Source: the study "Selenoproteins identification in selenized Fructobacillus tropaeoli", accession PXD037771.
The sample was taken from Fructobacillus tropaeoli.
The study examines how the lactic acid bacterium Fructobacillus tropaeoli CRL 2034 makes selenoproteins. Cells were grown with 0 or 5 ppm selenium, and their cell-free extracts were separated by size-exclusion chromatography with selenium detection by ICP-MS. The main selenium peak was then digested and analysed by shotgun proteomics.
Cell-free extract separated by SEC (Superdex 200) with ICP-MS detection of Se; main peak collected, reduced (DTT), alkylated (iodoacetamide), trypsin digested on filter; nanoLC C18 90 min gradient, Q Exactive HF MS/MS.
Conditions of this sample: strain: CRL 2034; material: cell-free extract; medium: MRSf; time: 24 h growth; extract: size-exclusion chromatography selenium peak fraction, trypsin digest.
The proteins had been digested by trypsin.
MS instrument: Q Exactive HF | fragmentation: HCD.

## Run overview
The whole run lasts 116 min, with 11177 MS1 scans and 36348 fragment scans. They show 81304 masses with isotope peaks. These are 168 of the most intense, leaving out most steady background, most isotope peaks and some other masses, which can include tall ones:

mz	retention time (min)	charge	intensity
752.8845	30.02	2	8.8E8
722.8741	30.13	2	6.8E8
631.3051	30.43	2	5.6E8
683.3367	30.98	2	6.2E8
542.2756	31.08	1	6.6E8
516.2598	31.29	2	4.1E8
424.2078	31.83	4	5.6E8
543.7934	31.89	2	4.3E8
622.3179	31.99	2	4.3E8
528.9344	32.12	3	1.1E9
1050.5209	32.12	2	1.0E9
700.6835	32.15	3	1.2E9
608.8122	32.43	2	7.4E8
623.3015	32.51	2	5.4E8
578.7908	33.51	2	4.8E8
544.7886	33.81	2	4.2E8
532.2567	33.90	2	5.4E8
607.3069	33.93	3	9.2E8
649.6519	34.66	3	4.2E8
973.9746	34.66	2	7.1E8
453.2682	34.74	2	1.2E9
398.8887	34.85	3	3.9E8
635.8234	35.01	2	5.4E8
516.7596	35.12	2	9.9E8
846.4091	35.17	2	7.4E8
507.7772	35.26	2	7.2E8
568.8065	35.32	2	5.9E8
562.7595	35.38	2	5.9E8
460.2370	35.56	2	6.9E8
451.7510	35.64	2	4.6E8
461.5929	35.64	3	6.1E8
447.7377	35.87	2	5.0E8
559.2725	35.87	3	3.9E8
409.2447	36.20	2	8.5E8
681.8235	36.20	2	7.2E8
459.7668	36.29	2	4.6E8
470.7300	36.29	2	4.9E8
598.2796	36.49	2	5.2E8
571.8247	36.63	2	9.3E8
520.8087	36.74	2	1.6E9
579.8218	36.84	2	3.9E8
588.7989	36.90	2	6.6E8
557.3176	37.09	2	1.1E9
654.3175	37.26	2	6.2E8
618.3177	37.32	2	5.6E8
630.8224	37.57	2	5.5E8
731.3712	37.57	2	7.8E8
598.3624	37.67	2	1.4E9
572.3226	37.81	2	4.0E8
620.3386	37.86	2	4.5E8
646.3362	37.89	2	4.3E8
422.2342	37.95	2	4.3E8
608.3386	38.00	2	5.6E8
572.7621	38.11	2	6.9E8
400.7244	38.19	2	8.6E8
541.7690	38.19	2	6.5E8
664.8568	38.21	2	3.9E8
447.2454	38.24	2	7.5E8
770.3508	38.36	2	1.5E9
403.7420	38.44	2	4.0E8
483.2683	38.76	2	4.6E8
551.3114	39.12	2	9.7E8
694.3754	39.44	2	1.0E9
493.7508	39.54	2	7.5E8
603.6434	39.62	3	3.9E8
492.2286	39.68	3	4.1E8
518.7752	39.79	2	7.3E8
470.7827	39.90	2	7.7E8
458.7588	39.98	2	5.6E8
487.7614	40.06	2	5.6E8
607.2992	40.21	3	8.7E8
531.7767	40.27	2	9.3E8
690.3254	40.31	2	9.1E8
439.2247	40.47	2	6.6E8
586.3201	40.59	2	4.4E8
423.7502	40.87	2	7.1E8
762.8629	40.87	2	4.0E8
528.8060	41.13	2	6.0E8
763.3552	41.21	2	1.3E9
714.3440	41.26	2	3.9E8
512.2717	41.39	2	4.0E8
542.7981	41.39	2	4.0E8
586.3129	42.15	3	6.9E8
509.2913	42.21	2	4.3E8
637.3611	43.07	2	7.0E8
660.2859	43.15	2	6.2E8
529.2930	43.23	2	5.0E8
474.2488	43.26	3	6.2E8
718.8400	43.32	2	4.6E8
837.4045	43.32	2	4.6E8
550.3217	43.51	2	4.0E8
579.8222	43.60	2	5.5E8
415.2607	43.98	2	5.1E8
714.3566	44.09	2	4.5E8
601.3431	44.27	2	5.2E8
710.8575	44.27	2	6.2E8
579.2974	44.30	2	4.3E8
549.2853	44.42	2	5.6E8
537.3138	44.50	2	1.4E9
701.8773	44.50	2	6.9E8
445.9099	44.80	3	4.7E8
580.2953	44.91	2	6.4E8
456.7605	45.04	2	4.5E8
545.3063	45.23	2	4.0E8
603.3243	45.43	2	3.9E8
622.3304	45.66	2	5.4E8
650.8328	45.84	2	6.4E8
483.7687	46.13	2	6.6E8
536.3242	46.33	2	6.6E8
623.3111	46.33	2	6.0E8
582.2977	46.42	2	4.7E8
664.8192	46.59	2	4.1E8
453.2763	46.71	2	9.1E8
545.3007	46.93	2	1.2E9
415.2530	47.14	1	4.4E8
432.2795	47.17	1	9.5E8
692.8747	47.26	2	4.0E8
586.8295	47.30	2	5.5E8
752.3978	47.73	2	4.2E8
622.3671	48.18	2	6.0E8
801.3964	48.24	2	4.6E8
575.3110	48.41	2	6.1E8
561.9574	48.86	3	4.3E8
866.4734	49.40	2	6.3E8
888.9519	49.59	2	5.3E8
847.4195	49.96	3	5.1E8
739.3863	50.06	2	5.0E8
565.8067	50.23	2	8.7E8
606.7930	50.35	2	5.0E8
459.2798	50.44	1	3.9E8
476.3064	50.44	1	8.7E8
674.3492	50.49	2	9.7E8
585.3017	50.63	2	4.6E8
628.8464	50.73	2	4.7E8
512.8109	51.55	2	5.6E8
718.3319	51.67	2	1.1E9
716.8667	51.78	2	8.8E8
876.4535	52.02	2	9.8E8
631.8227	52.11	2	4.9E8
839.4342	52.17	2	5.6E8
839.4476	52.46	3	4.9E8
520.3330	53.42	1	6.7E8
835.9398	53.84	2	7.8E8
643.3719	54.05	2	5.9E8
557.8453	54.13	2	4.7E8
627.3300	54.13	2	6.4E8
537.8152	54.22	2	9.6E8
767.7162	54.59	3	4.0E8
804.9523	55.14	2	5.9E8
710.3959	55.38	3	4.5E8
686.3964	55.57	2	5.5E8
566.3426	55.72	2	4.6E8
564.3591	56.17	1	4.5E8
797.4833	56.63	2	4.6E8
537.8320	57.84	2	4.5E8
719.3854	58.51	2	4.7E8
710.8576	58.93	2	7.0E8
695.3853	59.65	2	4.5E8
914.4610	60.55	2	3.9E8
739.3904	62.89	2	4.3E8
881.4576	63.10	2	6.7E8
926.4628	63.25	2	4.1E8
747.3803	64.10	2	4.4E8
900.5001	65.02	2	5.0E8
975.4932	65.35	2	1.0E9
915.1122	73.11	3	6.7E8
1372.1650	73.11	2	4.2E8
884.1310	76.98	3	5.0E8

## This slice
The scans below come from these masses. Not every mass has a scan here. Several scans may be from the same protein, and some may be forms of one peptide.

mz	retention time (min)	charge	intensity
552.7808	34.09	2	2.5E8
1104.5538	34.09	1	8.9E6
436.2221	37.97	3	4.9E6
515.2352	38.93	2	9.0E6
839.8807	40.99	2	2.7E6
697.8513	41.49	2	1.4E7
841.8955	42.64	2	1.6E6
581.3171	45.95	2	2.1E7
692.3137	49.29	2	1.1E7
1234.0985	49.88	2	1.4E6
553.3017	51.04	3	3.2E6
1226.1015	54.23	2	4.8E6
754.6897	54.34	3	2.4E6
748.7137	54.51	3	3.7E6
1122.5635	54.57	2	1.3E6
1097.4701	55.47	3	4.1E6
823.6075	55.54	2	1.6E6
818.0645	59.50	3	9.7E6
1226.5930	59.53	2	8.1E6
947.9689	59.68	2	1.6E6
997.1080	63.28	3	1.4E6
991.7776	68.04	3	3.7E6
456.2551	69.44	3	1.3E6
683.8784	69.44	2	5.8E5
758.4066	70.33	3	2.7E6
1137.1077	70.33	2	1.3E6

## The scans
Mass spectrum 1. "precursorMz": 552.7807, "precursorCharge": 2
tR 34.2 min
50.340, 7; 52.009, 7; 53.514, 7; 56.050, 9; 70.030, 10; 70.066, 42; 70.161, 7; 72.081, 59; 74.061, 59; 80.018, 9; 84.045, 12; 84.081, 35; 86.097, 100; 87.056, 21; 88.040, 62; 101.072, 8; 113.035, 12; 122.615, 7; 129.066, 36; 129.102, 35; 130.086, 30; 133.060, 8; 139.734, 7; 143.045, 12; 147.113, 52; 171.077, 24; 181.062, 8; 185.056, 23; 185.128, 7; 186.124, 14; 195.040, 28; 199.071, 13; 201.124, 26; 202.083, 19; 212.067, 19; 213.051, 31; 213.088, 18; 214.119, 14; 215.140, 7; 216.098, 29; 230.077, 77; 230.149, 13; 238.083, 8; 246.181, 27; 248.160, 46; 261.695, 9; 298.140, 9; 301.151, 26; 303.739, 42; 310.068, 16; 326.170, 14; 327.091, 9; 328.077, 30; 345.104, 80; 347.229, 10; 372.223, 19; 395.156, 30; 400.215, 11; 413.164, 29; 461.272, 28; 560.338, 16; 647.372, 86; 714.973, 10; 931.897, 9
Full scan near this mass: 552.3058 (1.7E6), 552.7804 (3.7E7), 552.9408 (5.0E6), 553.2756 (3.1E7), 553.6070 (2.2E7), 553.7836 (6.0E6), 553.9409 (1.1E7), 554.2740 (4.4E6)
Explained peaks: V immonium 72.081, T immonium 74.061, K-NH3 immonium 84.081, L/I immonium 86.097, N immonium 87.056, a1 88.040, y1-H2O 129.102, y1-NH3 130.086, y1 147.113, int VN-CO 186.124, int IS 201.124, a2 202.083, b2-H2O 212.067, b2-NH3 213.051, int VN 214.119, b2 230.077, y2-H2O 230.149, y2 248.160, int SVN 301.151, b3-H2O 327.091, b3-NH3 328.077, b3 345.104, y3 347.229, y7-NH3 2+ 372.223, y4 461.272, y5 560.338, y6 647.372
Peptide candidates:
1. DNDISVNVTK: 0.99
Source protein: Large ribosomal subunit assembly factor BipA (bipA, A0A3F3H0F6)

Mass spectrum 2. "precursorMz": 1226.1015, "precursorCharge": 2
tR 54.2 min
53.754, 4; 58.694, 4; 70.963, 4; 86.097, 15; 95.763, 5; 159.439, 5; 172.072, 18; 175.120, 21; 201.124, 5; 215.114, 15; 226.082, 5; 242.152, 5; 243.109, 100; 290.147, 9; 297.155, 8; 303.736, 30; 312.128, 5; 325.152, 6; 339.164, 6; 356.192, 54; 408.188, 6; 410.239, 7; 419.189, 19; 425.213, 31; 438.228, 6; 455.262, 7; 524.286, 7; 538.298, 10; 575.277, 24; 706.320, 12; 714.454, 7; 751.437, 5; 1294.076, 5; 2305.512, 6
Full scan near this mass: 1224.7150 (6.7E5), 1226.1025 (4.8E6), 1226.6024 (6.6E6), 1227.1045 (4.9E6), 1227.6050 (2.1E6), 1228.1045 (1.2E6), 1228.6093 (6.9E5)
Explained peaks: L/I immonium 86.097, b2 172.072, y1 175.120, int SI 201.124, a3 215.114, b3-NH3 226.082, int GAL 242.152, b3 243.109, y2 290.147, b4-NH3 339.164, b4 356.192, y3 419.189, b5 455.262, b6-H2O 524.286, y5 575.277, y6 706.320
Peptide candidates:
1. NGALVSINQGQTTNYAIMGVEDR: 0.90
Source protein: Large ribosomal subunit assembly factor BipA (bipA, A0A3F3H0F6)

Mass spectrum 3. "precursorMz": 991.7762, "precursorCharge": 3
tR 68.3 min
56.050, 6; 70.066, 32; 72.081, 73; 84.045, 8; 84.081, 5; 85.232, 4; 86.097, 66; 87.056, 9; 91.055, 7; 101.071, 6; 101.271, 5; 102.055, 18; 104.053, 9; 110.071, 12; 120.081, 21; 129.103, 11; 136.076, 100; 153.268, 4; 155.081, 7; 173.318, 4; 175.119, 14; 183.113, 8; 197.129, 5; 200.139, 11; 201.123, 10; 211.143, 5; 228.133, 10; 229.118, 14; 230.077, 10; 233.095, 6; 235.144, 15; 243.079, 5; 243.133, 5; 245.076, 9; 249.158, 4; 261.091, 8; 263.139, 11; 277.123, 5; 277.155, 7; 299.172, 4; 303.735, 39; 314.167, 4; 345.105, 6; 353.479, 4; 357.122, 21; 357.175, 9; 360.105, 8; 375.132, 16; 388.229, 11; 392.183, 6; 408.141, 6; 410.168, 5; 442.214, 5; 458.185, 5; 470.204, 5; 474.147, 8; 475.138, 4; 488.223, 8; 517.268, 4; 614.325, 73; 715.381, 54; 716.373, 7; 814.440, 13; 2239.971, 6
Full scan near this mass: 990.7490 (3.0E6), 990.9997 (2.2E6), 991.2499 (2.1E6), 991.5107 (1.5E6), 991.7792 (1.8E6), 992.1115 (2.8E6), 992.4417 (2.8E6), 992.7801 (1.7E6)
Explained peaks: P immonium 70.066, V immonium 72.081, E-H2O immonium 84.045, L/I immonium 86.097, N immonium 87.056, a1 102.055, M immonium 104.053, F immonium 120.081, Y immonium 136.076, y1 175.119, int VT-H2O 183.113, int NL-CO 200.139, int VT 201.123, int NL 228.133, int VE 229.118, int ND 230.077, a2 233.095, int YV-CO 235.144, b2-H2O 243.079, int LE 243.133, int DE 245.076, b2 261.091, int YV 263.139, int NDD 345.105, b3-H2O 357.122, int NLE 357.175, int DDE 360.105, b3 375.132, y3 388.229, int EYV 392.183, int DEY 408.141, int LNDD 458.185, b4-H2O 470.204, int NDDE 474.147, b4 488.223, y4 517.268, y5 614.325, y6 715.381, y7 814.440
Peptide candidates:
1. EMNLEASMEFLNDDEYVEVTPENVR: 0.90
Source protein: Large ribosomal subunit assembly factor BipA (bipA, A0A3F3H0F6)

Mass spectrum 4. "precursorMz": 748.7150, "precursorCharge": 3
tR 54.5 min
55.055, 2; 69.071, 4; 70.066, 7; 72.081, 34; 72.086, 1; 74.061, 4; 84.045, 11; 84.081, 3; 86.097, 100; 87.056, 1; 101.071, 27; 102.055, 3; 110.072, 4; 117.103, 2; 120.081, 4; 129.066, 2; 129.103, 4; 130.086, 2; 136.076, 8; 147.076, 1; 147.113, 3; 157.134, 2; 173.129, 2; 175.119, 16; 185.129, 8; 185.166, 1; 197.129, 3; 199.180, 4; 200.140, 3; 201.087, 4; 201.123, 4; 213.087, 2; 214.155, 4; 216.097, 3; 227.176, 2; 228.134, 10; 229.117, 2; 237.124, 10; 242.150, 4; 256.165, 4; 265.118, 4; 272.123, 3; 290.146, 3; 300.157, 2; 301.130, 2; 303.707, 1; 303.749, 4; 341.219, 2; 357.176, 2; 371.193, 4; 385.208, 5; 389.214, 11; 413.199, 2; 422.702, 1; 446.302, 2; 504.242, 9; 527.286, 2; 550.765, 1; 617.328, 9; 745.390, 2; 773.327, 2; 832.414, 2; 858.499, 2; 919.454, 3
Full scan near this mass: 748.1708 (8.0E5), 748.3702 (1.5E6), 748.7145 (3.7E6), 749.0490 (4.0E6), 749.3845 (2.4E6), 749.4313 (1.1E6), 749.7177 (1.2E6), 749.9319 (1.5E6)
Explained peaks: V immonium 72.081, a1 74.061, E-H2O immonium 84.045, L/I immonium 86.097, N immonium 87.056, Q immonium 101.071, E immonium 102.055, H immonium 110.072, Y immonium 136.076, int IS-CO 173.129, y1 175.119, int LI-CO 199.180, int QV-CO 200.140, int IS 201.123, int QL-CO 214.155, int SQ 216.097, int LI 227.176, int QV 228.134, int LD 229.117, a2 237.124, int QL 242.150, b2 265.118, y2 290.146, y5-H2O 2+ 300.157, int VQL 341.219, int QLD 357.176, y3 389.214, y4 504.242, y5 617.328, y6 745.390, b6 773.327, y7 832.414, y8 919.454
Peptide candidates:
1. TYENHQVVQLISSQLDVDR: 0.99
Source protein: HD superfamily phosphohydrolase (YdhJ) (R53137_KAKDMLNK_01321, A0ABM9MZJ2)

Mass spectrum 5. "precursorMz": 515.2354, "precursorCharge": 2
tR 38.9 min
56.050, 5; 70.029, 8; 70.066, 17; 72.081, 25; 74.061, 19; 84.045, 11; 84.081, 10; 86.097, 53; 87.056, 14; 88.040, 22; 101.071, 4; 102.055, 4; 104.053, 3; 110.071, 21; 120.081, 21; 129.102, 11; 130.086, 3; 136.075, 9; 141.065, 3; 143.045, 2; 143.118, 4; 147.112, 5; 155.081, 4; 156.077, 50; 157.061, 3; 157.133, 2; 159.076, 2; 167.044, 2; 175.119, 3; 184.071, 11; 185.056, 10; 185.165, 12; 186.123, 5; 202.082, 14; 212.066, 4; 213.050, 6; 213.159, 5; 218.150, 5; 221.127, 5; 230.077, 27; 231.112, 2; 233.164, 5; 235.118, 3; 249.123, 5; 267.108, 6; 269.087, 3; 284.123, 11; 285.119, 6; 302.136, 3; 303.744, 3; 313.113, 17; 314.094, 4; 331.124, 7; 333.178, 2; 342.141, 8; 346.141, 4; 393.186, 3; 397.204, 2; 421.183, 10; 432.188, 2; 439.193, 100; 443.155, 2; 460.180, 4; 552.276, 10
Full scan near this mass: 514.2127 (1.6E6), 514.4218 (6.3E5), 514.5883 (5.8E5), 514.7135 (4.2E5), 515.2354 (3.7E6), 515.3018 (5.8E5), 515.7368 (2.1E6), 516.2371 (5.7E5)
Explained peaks: P immonium 70.066, T immonium 74.061, E-H2O immonium 84.045, L/I immonium 86.097, a1 87.056, D immonium 88.040, E immonium 102.055, H immonium 110.071, F immonium 120.081, int PG 155.081, y1 156.077, a2 202.082, b2-H2O 212.066, b2-NH3 213.050, int TF-CO 221.127, b2 230.077, int TF-H2O 231.112, int TF 249.123, y2-H2O 267.108, int PGE 284.123, y2 285.119, b3-H2O 313.113, b3-NH3 314.094, b3 331.124, y3 342.141, int IPGE 397.204, y4-H2O 421.183, y4 439.193, b4-H2O 460.180, y5 552.276
Peptide candidates:
1. NDTFIPGEH: 0.99
Source protein: HD superfamily phosphohydrolase (YdhJ) (R53137_KAKDMLNK_01321, A0ABM9MZJ2)

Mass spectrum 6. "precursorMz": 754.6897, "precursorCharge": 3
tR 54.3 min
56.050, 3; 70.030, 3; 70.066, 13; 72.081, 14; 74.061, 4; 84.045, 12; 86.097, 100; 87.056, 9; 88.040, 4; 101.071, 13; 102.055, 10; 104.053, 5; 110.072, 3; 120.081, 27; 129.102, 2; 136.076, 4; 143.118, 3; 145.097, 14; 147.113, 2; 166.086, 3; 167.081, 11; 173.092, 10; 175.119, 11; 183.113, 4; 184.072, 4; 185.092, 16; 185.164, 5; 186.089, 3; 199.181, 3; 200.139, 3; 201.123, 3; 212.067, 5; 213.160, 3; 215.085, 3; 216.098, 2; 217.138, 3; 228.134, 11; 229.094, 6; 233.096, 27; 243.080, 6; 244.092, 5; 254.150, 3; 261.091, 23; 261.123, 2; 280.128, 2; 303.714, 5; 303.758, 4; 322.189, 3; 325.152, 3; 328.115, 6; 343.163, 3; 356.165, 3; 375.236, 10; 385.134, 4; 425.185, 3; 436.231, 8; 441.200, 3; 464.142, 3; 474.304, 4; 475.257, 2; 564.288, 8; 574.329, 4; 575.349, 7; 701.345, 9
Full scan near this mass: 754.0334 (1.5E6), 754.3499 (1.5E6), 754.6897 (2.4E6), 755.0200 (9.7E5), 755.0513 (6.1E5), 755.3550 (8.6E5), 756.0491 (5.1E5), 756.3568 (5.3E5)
Explained peaks: P immonium 70.066, V immonium 72.081, E-H2O immonium 84.045, L/I immonium 86.097, N immonium 87.056, D immonium 88.040, Q immonium 101.071, a1 102.055, M immonium 104.053, H immonium 110.072, F immonium 120.081, y1 175.119, int LN-CO 200.139, int SQ 216.098, int LN 228.134, int NN 229.094, a2 233.096, b2-H2O 243.080, b2 261.091, y2 322.189, int PDD 328.115, b3-H2O 356.165, int GPDD 385.134, y3 436.231, int PDDL 441.200, y4 564.288, y5 701.345
Peptide candidates:
1. EMLNNGPDDLFSQVHQNFR selected as M+1: 0.60
Source protein: HD superfamily phosphohydrolase (YdhJ) (R53137_KAKDMLNK_01321, A0ABM9MZJ2), if the peptide is right

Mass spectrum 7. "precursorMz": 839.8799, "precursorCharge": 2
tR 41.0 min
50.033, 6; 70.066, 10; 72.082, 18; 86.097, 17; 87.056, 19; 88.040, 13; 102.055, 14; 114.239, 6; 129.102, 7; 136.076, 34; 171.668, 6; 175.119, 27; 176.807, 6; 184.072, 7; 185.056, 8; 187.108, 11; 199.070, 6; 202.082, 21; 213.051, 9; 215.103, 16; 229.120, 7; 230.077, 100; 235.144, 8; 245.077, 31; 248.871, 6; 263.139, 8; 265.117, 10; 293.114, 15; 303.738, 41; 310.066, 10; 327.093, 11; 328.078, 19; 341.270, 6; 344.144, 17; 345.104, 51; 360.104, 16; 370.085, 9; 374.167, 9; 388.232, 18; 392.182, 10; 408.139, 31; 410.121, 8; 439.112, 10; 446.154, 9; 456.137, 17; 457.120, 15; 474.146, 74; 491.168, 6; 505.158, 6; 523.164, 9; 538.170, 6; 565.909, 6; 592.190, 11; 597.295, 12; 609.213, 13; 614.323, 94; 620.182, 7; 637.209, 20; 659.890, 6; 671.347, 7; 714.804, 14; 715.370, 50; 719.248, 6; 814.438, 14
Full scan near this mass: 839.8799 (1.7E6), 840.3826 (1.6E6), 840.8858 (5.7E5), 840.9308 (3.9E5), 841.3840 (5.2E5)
Compared with scan 3, this peptide measures about 1294.56 Da lighter. Recurring here: that scan's y1, y3, y5, y6 and y7.
Explained peaks: P immonium 70.066, V immonium 72.082, a1 87.056, D immonium 88.040, E immonium 102.055, Y immonium 136.076, y1 175.119, a2 202.082, b2-NH3 213.051, int VE 229.120, b2 230.077, int YV-CO 235.144, int DE 245.077, int YV 263.139, int EY-CO 265.117, int EY 293.114, b3-H2O 327.093, b3-NH3 328.078, b3 345.104, int DDE 360.104, y3 388.232, int EYV 392.182, int DEY 408.139, a4 446.154, b4-H2O 456.137, b4-NH3 457.120, b4 474.146, int DDEY 523.164, y5-NH3 597.295, a5 609.213, y5 614.323, b5-NH3 620.182, b5 637.209, y6 715.370, b6-NH3 719.248, y7 814.438
Peptide candidates:
1. NDDEYVEVTPENVR: 0.99
Source protein: Large ribosomal subunit assembly factor BipA (bipA, A0A3F3H0F6)

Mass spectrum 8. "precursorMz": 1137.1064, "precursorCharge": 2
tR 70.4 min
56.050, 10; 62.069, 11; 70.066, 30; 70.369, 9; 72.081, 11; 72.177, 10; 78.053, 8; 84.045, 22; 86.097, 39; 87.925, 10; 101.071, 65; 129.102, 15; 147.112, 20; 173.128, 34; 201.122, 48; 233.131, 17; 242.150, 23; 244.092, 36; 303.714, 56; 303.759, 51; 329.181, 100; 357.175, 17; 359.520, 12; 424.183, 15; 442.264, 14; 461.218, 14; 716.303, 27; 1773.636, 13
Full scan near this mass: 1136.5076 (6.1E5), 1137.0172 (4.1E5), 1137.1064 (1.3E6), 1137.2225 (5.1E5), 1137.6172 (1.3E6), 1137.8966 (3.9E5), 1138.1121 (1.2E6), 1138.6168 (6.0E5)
Explained peaks: P immonium 70.066, V immonium 72.081, E-H2O immonium 84.045, L/I immonium 86.097, Q immonium 101.071, y1-H2O 129.102, y1 147.112, a2 173.128, b2 201.122, int IQ 242.150, int NE 244.092, b3 329.181, int INE 357.175, b4 442.264
Peptide candidates:
1. SIQINEQSAPYLAELEQIVK: 0.60
Source protein: HD superfamily phosphohydrolase (YdhJ) (R53137_KAKDMLNK_01321, A0ABM9MZJ2), if the peptide is right

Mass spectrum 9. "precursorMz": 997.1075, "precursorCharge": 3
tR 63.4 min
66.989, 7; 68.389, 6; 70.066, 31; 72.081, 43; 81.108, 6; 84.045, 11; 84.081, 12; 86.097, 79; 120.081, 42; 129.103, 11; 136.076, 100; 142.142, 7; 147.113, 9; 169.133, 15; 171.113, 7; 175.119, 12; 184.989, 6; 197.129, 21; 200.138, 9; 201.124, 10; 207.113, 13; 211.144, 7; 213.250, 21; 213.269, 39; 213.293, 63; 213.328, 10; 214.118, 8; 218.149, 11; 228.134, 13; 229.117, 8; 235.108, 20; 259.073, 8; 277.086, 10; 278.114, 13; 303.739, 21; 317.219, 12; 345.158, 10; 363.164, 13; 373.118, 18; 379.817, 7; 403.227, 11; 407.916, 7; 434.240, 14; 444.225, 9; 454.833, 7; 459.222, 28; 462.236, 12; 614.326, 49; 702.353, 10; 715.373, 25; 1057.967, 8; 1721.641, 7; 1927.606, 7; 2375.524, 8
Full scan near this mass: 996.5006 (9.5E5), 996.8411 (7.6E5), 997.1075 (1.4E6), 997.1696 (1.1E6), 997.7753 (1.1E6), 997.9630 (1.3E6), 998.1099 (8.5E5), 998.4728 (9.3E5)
Relative to scan 3, the neutral mass is about 15.99 Da heavier. The peaks in common include scan 3's y1, y5 and y6. Shifted by that mass: that scan's b2 to 277.086.
Explained peaks: P immonium 70.066, V immonium 72.081, E-H2O immonium 84.045, L/I immonium 86.097, F immonium 120.081, Y immonium 136.076, y1 175.119, int NL-CO 200.138, int VT 201.124, int NV 214.118, int NL 228.134, int VE 229.117, b2-H2O 259.073, b2 277.086, b3-H2O 373.118, y5 614.326, y6 715.373
Peptide candidates:
1. EM[Oxidation]NLEASMEFLNDDEYVEVTPENVR: 0.60
Source protein: Large ribosomal subunit assembly factor BipA (bipA, A0A3F3H0F6), if the peptide is right

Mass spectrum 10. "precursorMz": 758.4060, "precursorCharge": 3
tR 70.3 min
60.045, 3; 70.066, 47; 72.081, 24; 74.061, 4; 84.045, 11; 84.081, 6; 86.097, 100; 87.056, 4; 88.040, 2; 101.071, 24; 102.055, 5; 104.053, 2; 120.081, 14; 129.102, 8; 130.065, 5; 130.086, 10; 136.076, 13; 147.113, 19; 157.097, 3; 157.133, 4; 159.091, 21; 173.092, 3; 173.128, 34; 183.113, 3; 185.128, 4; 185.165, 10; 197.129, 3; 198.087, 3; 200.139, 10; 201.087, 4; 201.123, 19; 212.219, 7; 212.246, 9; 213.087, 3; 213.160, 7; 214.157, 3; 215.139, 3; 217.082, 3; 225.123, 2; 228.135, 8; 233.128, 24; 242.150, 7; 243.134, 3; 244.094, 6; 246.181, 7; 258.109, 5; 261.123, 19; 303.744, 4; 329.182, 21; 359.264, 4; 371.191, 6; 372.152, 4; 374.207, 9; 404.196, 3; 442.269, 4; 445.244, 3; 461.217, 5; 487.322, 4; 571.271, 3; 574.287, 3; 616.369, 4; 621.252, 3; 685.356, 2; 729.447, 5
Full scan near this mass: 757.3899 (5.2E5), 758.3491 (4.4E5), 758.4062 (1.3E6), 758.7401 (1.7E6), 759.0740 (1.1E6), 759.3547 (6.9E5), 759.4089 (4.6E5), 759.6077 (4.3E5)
Explained peaks: a1 60.045, P immonium 70.066, V immonium 72.081, y1 2+ 74.061, E-H2O immonium 84.045, K-NH3 immonium 84.081, L/I immonium 86.097, N immonium 87.056, Q immonium 101.071, E immonium 102.055, y1-H2O 129.102, y1-NH3 130.086, Y immonium 136.076, y1 147.113, int LA-CO 157.133, int AE-CO 173.092, a2 173.128, b2-H2O 183.113, int LA 185.128, int IV-CO 185.165, int IN-CO 200.139, int AE 201.087, b2 201.123, int IV 213.160, int EL-CO 215.139, int EL-H2O 225.123, int IN 228.135, int PY-CO 233.128, int IQ 242.150, int EL 243.134, int NE 244.094, y2 246.181, int EQ 258.109, int PY 261.123, b3 329.182, y3 359.264, int LEQ 371.191, int NEQ 372.152, int PYL 374.207, b4 442.269, int APYL 445.244, y4 487.322, int PYLAE 574.287, y5 616.369, b6 685.356, y6 729.447
Peptide candidates:
1. SIQINEQSAPYLAELEQIVK: 0.99
Source protein: HD superfamily phosphohydrolase (YdhJ) (R53137_KAKDMLNK_01321, A0ABM9MZJ2)

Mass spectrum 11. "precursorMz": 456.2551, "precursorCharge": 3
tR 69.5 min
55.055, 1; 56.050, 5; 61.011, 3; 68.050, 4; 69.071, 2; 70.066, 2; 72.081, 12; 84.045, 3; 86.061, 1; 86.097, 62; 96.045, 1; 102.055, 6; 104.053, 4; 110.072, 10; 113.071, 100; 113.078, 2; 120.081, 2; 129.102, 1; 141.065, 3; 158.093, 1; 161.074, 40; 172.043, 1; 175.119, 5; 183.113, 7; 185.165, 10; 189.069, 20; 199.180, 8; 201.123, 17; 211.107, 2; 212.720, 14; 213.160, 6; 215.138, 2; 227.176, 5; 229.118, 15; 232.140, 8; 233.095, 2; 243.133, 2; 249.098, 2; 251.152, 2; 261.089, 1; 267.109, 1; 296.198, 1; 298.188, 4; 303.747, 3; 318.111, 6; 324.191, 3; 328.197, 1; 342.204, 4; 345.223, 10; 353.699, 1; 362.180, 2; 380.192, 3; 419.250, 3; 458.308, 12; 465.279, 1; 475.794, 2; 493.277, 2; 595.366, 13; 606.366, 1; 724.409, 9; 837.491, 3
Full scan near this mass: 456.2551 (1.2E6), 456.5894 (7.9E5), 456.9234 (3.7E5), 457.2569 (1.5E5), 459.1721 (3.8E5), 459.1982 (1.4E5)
Explained peaks: V immonium 72.081, E-H2O immonium 84.045, L/I immonium 86.097, E immonium 102.055, M immonium 104.053, H immonium 110.072, y1-NH3 158.093, a2 161.074, y1 175.119, int VI-CO 185.165, b2 189.069, int IL-CO 199.180, int EV-CO 201.123, int EV-H2O 211.107, int VI 213.160, int LE-CO 215.138, int IL 227.176, int EV 229.118, y2 232.140, int ME-CO 233.095, int LE 243.133, int EH-H2O 249.098, int HL 251.152, int ME 261.089, int EH 267.109, y5 2+ 298.188, b3 318.111, int EVI-H2O 324.191, y3-NH3 328.197, int EVI 342.204, y3 345.223, y6-H2O 2+ 353.699, int LEH-H2O 362.180, int LEH 380.192, y7 2+ 419.250, y4 458.308, y8 2+ 475.794, int ILEH 493.277, y5 595.366, y6 724.409, y7 837.491
Peptide candidates:
1. GMEVILEHLLGR: 0.99
Source protein: HD superfamily phosphohydrolase (YdhJ) (R53137_KAKDMLNK_01321, A0ABM9MZJ2)

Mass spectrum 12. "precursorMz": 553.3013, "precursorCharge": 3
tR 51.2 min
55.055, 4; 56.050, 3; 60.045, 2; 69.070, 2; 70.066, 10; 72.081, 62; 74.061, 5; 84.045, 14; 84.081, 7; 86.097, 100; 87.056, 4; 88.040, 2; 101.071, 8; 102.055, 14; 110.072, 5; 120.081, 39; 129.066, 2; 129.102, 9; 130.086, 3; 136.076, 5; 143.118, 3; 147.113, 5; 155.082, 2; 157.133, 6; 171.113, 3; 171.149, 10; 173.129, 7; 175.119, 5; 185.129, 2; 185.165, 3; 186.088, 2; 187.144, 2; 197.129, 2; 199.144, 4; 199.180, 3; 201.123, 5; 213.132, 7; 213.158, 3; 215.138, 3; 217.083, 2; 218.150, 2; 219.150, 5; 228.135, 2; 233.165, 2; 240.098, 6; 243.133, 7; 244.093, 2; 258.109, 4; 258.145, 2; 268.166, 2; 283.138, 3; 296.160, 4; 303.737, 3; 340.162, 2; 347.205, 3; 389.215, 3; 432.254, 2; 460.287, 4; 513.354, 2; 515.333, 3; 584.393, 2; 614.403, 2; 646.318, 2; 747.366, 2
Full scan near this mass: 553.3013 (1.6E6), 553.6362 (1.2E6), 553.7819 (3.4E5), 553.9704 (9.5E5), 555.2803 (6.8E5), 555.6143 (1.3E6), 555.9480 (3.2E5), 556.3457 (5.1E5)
Explained peaks: P immonium 70.066, V immonium 72.081, y1 2+ 74.061, E-H2O immonium 84.045, K-NH3 immonium 84.081, L/I immonium 86.097, N immonium 87.056, Q immonium 101.071, E immonium 102.055, F immonium 120.081, y1-H2O 129.102, y1-NH3 130.086, y1 147.113, int GP 155.082, a2 171.149, int GQ 186.088, int LT-CO 187.144, int LT-H2O 197.129, b2 199.144, int LT 215.138, int EQ-H2O 240.098, int EQ 258.109, y2-NH3 258.145, int GPGQ 340.162, y3 389.215, y5 646.318, y6 747.366
Peptide candidates:
1. VVGPGQIFLTEQNQK: 0.90
Source protein: DUF7671 domain-containing protein (R53137_KAKDMLNK_00147, A0ABM9MME3)

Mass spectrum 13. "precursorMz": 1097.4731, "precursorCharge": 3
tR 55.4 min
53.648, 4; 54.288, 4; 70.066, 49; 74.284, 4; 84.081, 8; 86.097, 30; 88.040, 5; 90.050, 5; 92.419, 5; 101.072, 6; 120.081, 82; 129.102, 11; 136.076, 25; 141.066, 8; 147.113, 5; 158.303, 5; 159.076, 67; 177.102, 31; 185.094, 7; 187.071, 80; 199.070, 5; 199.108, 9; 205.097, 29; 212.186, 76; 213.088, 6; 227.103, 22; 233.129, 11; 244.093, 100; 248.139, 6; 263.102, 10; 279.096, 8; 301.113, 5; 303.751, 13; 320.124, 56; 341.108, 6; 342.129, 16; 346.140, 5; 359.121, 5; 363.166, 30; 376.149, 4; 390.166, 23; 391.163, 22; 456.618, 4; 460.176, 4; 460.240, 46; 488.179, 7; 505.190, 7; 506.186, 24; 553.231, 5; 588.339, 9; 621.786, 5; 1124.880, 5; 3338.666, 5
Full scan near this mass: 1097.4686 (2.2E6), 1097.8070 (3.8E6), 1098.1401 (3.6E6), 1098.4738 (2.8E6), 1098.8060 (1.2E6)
Explained peaks: P immonium 70.066, K-NH3 immonium 84.081, L/I immonium 86.097, a1 88.040, Q immonium 101.072, F immonium 120.081, y1-H2O 129.102, Y immonium 136.076, y1 147.113, a2 159.076, int GF-CO 177.102, int PS 185.094, b2 187.071, int PE-CO 199.108, int GF 205.097, int DP 213.088, int PE 227.103, b3 244.093, int FD 263.102, int YD 279.096, int NDA 301.113, int GFD 320.124, int DPE 342.129, a4 363.166, int PYD 376.149, int PEY 390.166, b4 391.163, y4 460.240, b5-H2O 488.179, int DPEY 505.190, b5 506.186, int PEYY 553.231, y5 588.339
Peptide candidates:
1. DAGFDPEYYTAQNDAYDLPYDDYKPSEK: 0.90
Source protein: HD superfamily phosphohydrolase (YdhJ) (R53137_KAKDMLNK_01321, A0ABM9MZJ2)

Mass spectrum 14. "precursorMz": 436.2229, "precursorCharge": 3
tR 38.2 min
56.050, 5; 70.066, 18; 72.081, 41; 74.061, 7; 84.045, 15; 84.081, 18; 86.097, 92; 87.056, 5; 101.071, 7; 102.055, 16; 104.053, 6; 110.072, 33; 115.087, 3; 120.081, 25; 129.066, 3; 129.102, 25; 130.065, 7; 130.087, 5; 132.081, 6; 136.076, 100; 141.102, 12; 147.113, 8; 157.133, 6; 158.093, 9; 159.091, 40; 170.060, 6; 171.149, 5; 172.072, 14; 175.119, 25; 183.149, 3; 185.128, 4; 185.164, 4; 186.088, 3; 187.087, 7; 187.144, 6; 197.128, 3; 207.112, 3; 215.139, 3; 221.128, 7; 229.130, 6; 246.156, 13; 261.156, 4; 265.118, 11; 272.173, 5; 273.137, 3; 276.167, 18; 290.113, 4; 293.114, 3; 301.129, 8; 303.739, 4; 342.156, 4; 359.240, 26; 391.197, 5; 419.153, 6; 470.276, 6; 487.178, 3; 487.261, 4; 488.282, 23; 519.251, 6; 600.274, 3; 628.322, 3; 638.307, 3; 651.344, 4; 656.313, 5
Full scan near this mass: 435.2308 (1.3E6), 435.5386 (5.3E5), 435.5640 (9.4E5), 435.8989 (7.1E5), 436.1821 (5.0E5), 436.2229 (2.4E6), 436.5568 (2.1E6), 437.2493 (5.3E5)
Explained peaks: V immonium 72.081, E-H2O immonium 84.045, L/I immonium 86.097, int GA-CO 101.071, E immonium 102.055, H immonium 110.072, F immonium 120.081, int GA 129.066, Y immonium 136.076, int LA-CO 157.133, y1-NH3 158.093, y1 175.119, int LA 185.128, b2-H2O 187.087, y2-NH3 229.130, y2 246.156, int YE-CO 265.118, int YE 293.114, b3 342.156, y3 359.240, int VGAY 391.197, y4-H2O 470.276, y4 488.282, a7 628.322, b7-H2O 638.307, y5 651.344, b7 656.313
Peptide candidates:
1. FGHSVGAYELAR: 0.99
Source protein: HD superfamily phosphohydrolase (YdhJ) (R53137_KAKDMLNK_01321, A0ABM9MZJ2)

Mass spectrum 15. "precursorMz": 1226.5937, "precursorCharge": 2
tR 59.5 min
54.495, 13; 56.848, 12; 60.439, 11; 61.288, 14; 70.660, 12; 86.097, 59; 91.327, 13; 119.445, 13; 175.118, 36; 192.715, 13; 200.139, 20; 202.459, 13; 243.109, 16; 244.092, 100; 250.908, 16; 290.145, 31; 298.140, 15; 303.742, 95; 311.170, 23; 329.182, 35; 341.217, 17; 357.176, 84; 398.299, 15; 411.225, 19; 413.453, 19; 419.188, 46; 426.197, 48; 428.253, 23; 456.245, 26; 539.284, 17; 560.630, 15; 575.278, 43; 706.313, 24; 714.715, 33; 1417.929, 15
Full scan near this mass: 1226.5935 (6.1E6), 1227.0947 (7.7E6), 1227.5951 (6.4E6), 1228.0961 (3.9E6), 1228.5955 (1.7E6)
Compared with scan 2, the neutral mass is about 0.98 Da heavier. Recurring here: scan 2's y1, y2, y3, y5 and y6. Shifted by that mass: that scan's b3 to 244.092, b4 to 357.176, b5 to 456.245.
Explained peaks: L/I immonium 86.097, y1 175.118, int NQ 243.109, b3 244.092, y2 290.145, a4 329.182, int GALV 341.217, b4 357.176, y3 419.188, a5 428.253, b5 456.245, y5 575.278, y6 706.313
Peptide candidates:
1. N[Deamidated]GALVSINQGQTTNYAIMGVEDR: 0.85
Source protein: Large ribosomal subunit assembly factor BipA (bipA, A0A3F3H0F6)

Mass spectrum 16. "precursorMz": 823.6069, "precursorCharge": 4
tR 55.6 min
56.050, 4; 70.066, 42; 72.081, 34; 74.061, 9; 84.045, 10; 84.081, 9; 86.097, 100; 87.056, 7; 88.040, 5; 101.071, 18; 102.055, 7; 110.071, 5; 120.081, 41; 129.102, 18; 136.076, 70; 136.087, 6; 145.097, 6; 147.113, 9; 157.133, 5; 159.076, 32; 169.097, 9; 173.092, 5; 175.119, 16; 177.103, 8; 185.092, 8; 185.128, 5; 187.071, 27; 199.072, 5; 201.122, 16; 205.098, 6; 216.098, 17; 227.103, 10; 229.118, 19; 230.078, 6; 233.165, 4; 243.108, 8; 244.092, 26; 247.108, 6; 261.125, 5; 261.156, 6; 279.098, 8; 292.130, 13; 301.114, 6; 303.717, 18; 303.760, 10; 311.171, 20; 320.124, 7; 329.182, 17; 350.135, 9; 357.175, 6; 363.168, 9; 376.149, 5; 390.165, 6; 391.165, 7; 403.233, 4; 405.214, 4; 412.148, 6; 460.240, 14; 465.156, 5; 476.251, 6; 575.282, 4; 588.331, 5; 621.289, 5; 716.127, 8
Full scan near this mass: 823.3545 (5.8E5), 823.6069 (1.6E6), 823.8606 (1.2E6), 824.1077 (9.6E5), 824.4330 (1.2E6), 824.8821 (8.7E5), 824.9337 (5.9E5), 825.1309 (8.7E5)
Explained peaks: P immonium 70.066, y1 2+ 74.061, E-H2O immonium 84.045, K-NH3 immonium 84.081, L/I immonium 86.097, N immonium 87.056, a1 88.040, Q immonium 101.071, E immonium 102.055, F immonium 120.081, y1-H2O 129.102, Y immonium 136.076, y1 147.113, a2 159.076, y3-H2O 2+ 173.092, int GF-CO 177.103, int PS 185.092, b2 187.071, int DL-CO 201.122, int GF 205.098, a3 216.098, int PE 227.103, int DL 229.118, int ND 230.078, int QN 243.108, b3 244.092, int PY 261.125, int YD 279.098, int NDA 301.114, int GFD 320.124, int DAY 350.135, a4 363.168, int PYD 376.149, int PEY 390.165, b4 391.165, y4 460.240, int YKPS 476.251, y5 588.331, y10 2+ 621.289
Peptide candidates:
1. DAGFDPEYYTAQNDAYDLPYDDYKPSEK selected as M+1: 0.80
Source protein: HD superfamily phosphohydrolase (YdhJ) (R53137_KAKDMLNK_01321, A0ABM9MZJ2), if the peptide is right

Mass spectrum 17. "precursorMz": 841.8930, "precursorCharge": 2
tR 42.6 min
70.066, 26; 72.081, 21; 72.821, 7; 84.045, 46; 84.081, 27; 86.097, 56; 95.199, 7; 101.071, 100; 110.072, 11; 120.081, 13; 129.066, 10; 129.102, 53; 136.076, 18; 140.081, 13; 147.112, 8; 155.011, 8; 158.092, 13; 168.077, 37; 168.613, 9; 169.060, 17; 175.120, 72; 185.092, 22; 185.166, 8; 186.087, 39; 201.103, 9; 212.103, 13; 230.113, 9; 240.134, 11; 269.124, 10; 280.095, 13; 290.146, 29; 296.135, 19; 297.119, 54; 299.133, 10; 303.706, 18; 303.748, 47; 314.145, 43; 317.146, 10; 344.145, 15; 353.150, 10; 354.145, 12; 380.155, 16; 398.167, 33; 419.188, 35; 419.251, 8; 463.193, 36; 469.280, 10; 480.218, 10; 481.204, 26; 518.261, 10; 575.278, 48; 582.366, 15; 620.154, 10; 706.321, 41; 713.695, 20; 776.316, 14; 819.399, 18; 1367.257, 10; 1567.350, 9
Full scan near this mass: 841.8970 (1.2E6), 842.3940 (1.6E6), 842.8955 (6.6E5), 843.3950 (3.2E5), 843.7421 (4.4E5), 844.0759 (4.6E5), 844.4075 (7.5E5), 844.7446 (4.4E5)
Against scan 2, this peptide measures about 768.42 Da lighter. Shared peaks include that scan's y1, y2, y3, y5 and y6.
Explained peaks: V immonium 72.081, E-H2O immonium 84.045, L/I immonium 86.097, a1 101.071, Y immonium 136.076, a2 158.092, b2-H2O 168.077, b2-NH3 169.060, y1 175.120, b2 186.087, int QT-H2O 212.103, int QT 230.113, y2 290.146, b3-H2O 296.135, b3-NH3 297.119, int TTN-H2O 299.133, b3 314.145, int TTN 317.146, int VED 344.145, b4-NH3 398.167, y3 419.188, y4 518.261, y5 575.278, y6 706.321, b7-NH3 776.316, y7 819.399
Peptide candidates:
1. QGQTTNYAIMGVEDR: 0.99
Source protein: Large ribosomal subunit assembly factor BipA (bipA, A0A3F3H0F6)

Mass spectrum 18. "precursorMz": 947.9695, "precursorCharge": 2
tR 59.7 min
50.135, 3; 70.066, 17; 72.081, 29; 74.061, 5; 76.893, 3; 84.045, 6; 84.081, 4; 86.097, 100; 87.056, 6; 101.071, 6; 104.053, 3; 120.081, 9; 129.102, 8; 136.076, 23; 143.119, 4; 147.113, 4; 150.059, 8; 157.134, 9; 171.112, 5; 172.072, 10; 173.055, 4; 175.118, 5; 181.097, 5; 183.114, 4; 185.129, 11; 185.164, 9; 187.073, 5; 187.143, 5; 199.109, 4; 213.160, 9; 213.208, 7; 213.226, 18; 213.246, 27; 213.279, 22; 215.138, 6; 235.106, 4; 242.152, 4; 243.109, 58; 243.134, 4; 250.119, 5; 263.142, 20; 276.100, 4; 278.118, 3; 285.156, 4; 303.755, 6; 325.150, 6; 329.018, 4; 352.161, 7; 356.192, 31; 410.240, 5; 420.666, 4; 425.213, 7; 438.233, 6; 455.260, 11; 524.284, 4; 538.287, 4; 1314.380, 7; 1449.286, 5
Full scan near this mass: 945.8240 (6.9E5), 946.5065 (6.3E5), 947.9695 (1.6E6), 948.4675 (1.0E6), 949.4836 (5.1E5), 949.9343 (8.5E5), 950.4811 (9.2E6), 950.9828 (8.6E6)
Compared with scan 2, this peptide measures about 556.26 Da lighter. Recurring here: scan 2's b2, b3, b4 and b5. Shifted by that mass: that scan's y6 to 150.059 (y1 here).
Explained peaks: V immonium 72.081, T immonium 74.061, Q-NH3 immonium 84.045, L/I immonium 86.097, a1 87.056, Q immonium 101.071, M immonium 104.053, Y immonium 136.076, y1 150.059, int AL-CO 157.134, b2 172.072, int AL 185.129, int LV-CO 185.164, int LV 213.160, int YA 235.106, b3 243.109, y2 263.142, b4 356.192, b5-NH3 438.233, b5 455.260, b6-H2O 524.284
Peptide candidates:
1. NGALVSINQGQTTNYAIM: 0.90
Source protein: Large ribosomal subunit assembly factor BipA (bipA, A0A3F3H0F6)

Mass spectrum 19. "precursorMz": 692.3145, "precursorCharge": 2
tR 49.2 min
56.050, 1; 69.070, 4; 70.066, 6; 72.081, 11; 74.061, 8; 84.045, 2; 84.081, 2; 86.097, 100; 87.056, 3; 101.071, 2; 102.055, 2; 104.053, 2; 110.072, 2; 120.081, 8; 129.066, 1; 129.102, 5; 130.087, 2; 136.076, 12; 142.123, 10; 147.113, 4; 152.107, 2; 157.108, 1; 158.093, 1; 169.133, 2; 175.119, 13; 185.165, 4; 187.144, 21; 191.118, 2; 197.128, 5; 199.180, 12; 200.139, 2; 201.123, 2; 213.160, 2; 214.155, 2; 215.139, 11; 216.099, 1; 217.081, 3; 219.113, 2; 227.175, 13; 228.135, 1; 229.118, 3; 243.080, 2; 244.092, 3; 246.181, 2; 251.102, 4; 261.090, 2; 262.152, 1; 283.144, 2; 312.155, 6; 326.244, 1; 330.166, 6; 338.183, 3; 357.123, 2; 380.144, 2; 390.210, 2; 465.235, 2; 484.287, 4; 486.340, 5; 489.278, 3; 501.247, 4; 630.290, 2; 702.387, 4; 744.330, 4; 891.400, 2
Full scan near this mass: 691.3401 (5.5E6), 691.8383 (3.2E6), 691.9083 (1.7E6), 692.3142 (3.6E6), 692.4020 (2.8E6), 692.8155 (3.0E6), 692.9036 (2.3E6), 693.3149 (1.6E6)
Explained peaks: T immonium 74.061, E-H2O immonium 84.045, L/I immonium 86.097, N immonium 87.056, E immonium 102.055, F immonium 120.081, Y immonium 136.076, y1-H2O 157.108, y1-NH3 158.093, y1 175.119, a2 187.144, b2-H2O 197.128, b2 215.139, int NE-CO 216.099, int TD 217.081, int NE 244.092, b3-H2O 312.155, b3 330.166, y2 338.183, int TDY 380.144, y3 501.247, y4 630.290, y5 744.330, y6 891.400
Peptide candidates:
1. ITDYFNEYYR: 0.99
Source protein: HD superfamily phosphohydrolase (YdhJ) (R53137_KAKDMLNK_01321, A0ABM9MZJ2)

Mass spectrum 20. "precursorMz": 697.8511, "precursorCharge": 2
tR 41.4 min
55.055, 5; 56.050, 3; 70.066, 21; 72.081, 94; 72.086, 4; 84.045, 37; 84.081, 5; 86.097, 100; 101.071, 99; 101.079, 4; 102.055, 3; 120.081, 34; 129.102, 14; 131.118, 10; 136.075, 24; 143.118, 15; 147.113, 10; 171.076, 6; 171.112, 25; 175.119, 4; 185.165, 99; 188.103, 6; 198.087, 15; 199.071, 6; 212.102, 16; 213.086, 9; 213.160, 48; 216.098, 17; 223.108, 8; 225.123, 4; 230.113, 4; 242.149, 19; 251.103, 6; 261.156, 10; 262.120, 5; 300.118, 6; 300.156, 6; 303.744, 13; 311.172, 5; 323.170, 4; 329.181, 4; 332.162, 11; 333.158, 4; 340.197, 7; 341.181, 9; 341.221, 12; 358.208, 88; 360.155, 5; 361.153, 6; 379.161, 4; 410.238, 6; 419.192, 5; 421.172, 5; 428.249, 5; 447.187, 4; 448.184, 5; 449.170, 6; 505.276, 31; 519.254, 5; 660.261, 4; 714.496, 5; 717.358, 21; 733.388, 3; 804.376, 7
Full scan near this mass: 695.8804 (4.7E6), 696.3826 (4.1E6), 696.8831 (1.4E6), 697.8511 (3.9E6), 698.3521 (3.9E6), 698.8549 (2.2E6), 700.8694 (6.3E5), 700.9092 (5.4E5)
Explained peaks: P immonium 70.066, V immonium 72.081, Q-NH3 immonium 84.045, K-NH3 immonium 84.081, L/I immonium 86.097, Q immonium 101.071, F immonium 120.081, y1-H2O 129.102, Y immonium 136.075, y1 147.113, a2 185.165, int QS-CO 188.103, int QS-H2O 198.087, int PN 212.102, int PD 213.086, b2 213.160, int QS 216.098, int SY-CO 223.108, int LQ 242.149, int SY 251.103, y2 261.156, int SPD 300.118, int LQS-H2O 311.172, int LQS 329.181, y3-H2O 340.197, y3-NH3 341.181, b3 341.221, y3 358.208, int PDF 360.155, int QSY-H2O 361.153, int QSY 379.161, b4-H2O 410.238, b4 428.249, int SPDF 447.187, y4 505.276, y6 717.358
Peptide candidates:
1. VLQSYSPDFPNK: 0.99
Source protein: HD superfamily phosphohydrolase (YdhJ) (R53137_KAKDMLNK_01321, A0ABM9MZJ2)

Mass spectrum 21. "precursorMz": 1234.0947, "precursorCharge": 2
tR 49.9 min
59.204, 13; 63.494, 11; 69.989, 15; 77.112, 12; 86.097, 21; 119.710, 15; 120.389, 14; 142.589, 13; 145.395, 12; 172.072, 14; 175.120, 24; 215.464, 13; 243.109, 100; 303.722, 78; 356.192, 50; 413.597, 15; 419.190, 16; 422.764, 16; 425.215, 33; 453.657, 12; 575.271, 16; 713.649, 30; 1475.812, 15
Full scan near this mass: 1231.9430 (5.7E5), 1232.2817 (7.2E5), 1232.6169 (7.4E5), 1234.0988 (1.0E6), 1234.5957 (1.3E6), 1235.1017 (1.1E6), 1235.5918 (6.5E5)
Against scan 2, the neutral mass is about 15.99 Da heavier. Recurring here: that scan's b2, b3, b4, y1, y3 and y5.
Explained peaks: L/I immonium 86.097, b2 172.072, y1 175.120, b3 243.109, b4 356.192, y3 419.190, y5 575.271
Peptide candidates:
1. NGALVSINQGQTTNYAIM[Oxidation]GVEDR: 0.90
Source protein: Large ribosomal subunit assembly factor BipA (bipA, A0A3F3H0F6)

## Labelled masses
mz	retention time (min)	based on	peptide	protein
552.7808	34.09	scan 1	DNDISVNVTK	bipA
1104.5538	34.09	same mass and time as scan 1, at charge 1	DNDISVNVTK	bipA
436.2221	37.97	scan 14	FGHSVGAYELAR	HD superfamily phosphohydrolase (YdhJ) (A0ABM9MZJ2)
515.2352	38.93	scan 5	NDTFIPGEH	HD superfamily phosphohydrolase (YdhJ) (A0ABM9MZJ2)
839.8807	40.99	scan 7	NDDEYVEVTPENVR	bipA
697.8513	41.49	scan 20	VLQSYSPDFPNK	HD superfamily phosphohydrolase (YdhJ) (A0ABM9MZJ2)
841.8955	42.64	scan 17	QGQTTNYAIMGVEDR	bipA
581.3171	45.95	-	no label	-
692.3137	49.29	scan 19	ITDYFNEYYR	HD superfamily phosphohydrolase (YdhJ) (A0ABM9MZJ2)
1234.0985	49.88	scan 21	NGALVSINQGQTTNYAIM[Oxidation]GVEDR	bipA
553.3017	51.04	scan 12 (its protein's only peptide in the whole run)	VVGPGQIFLTEQNQK	DUF7671 domain-containing protein (A0ABM9MME3) (rests on one peptide)
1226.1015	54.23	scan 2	NGALVSINQGQTTNYAIMGVEDR	bipA
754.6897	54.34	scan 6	EMLNNGPDDLFSQVHQNFR selected as M+1 (uncertain)	HD superfamily phosphohydrolase (YdhJ) (A0ABM9MZJ2), if the peptide is right
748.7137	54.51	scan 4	TYENHQVVQLISSQLDVDR	HD superfamily phosphohydrolase (YdhJ) (A0ABM9MZJ2)
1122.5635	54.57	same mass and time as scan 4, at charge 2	TYENHQVVQLISSQLDVDR	HD superfamily phosphohydrolase (YdhJ) (A0ABM9MZJ2)
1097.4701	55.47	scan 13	DAGFDPEYYTAQNDAYDLPYDDYKPSEK	HD superfamily phosphohydrolase (YdhJ) (A0ABM9MZJ2)
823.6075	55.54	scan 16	DAGFDPEYYTAQNDAYDLPYDDYKPSEK selected as M+1 (uncertain)	HD superfamily phosphohydrolase (YdhJ) (A0ABM9MZJ2), if the peptide is right
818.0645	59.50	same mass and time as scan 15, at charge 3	N[Deamidated]GALVSINQGQTTNYAIMGVEDR	bipA
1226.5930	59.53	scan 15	N[Deamidated]GALVSINQGQTTNYAIMGVEDR	bipA
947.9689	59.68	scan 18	NGALVSINQGQTTNYAIM	bipA
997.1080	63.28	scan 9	EM[Oxidation]NLEASMEFLNDDEYVEVTPENVR (uncertain)	bipA, if the peptide is right
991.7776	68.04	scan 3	EMNLEASMEFLNDDEYVEVTPENVR	bipA
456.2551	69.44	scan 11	GMEVILEHLLGR	HD superfamily phosphohydrolase (YdhJ) (A0ABM9MZJ2)
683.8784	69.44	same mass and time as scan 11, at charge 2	GMEVILEHLLGR	HD superfamily phosphohydrolase (YdhJ) (A0ABM9MZJ2)
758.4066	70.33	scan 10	SIQINEQSAPYLAELEQIVK	HD superfamily phosphohydrolase (YdhJ) (A0ABM9MZJ2)
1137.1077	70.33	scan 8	SIQINEQSAPYLAELEQIVK (uncertain)	HD superfamily phosphohydrolase (YdhJ) (A0ABM9MZJ2), if the peptide is right

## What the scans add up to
- Scans 1, 2, 3, 7, 15, 17, 18 and 21: 6 peptides of Large ribosomal subunit assembly factor BipA (bipA, A0A3F3H0F6). These scans cover residues 492-514, 537-546 and 569-593 of its 612 residues. Scan 9 may belong here too.
- Scans 4, 5, 10, 11, 13, 14, 19 and 20: 8 peptides of HD superfamily phosphohydrolase (YdhJ) (R53137_KAKDMLNK_01321, A0ABM9MZJ2). These scans cover residues 59-70, 72-81, 141-152, 160-178, 244-255, 327-374 and 440-448 of its 448 residues. Scans 6, 8 and 16 may belong here too.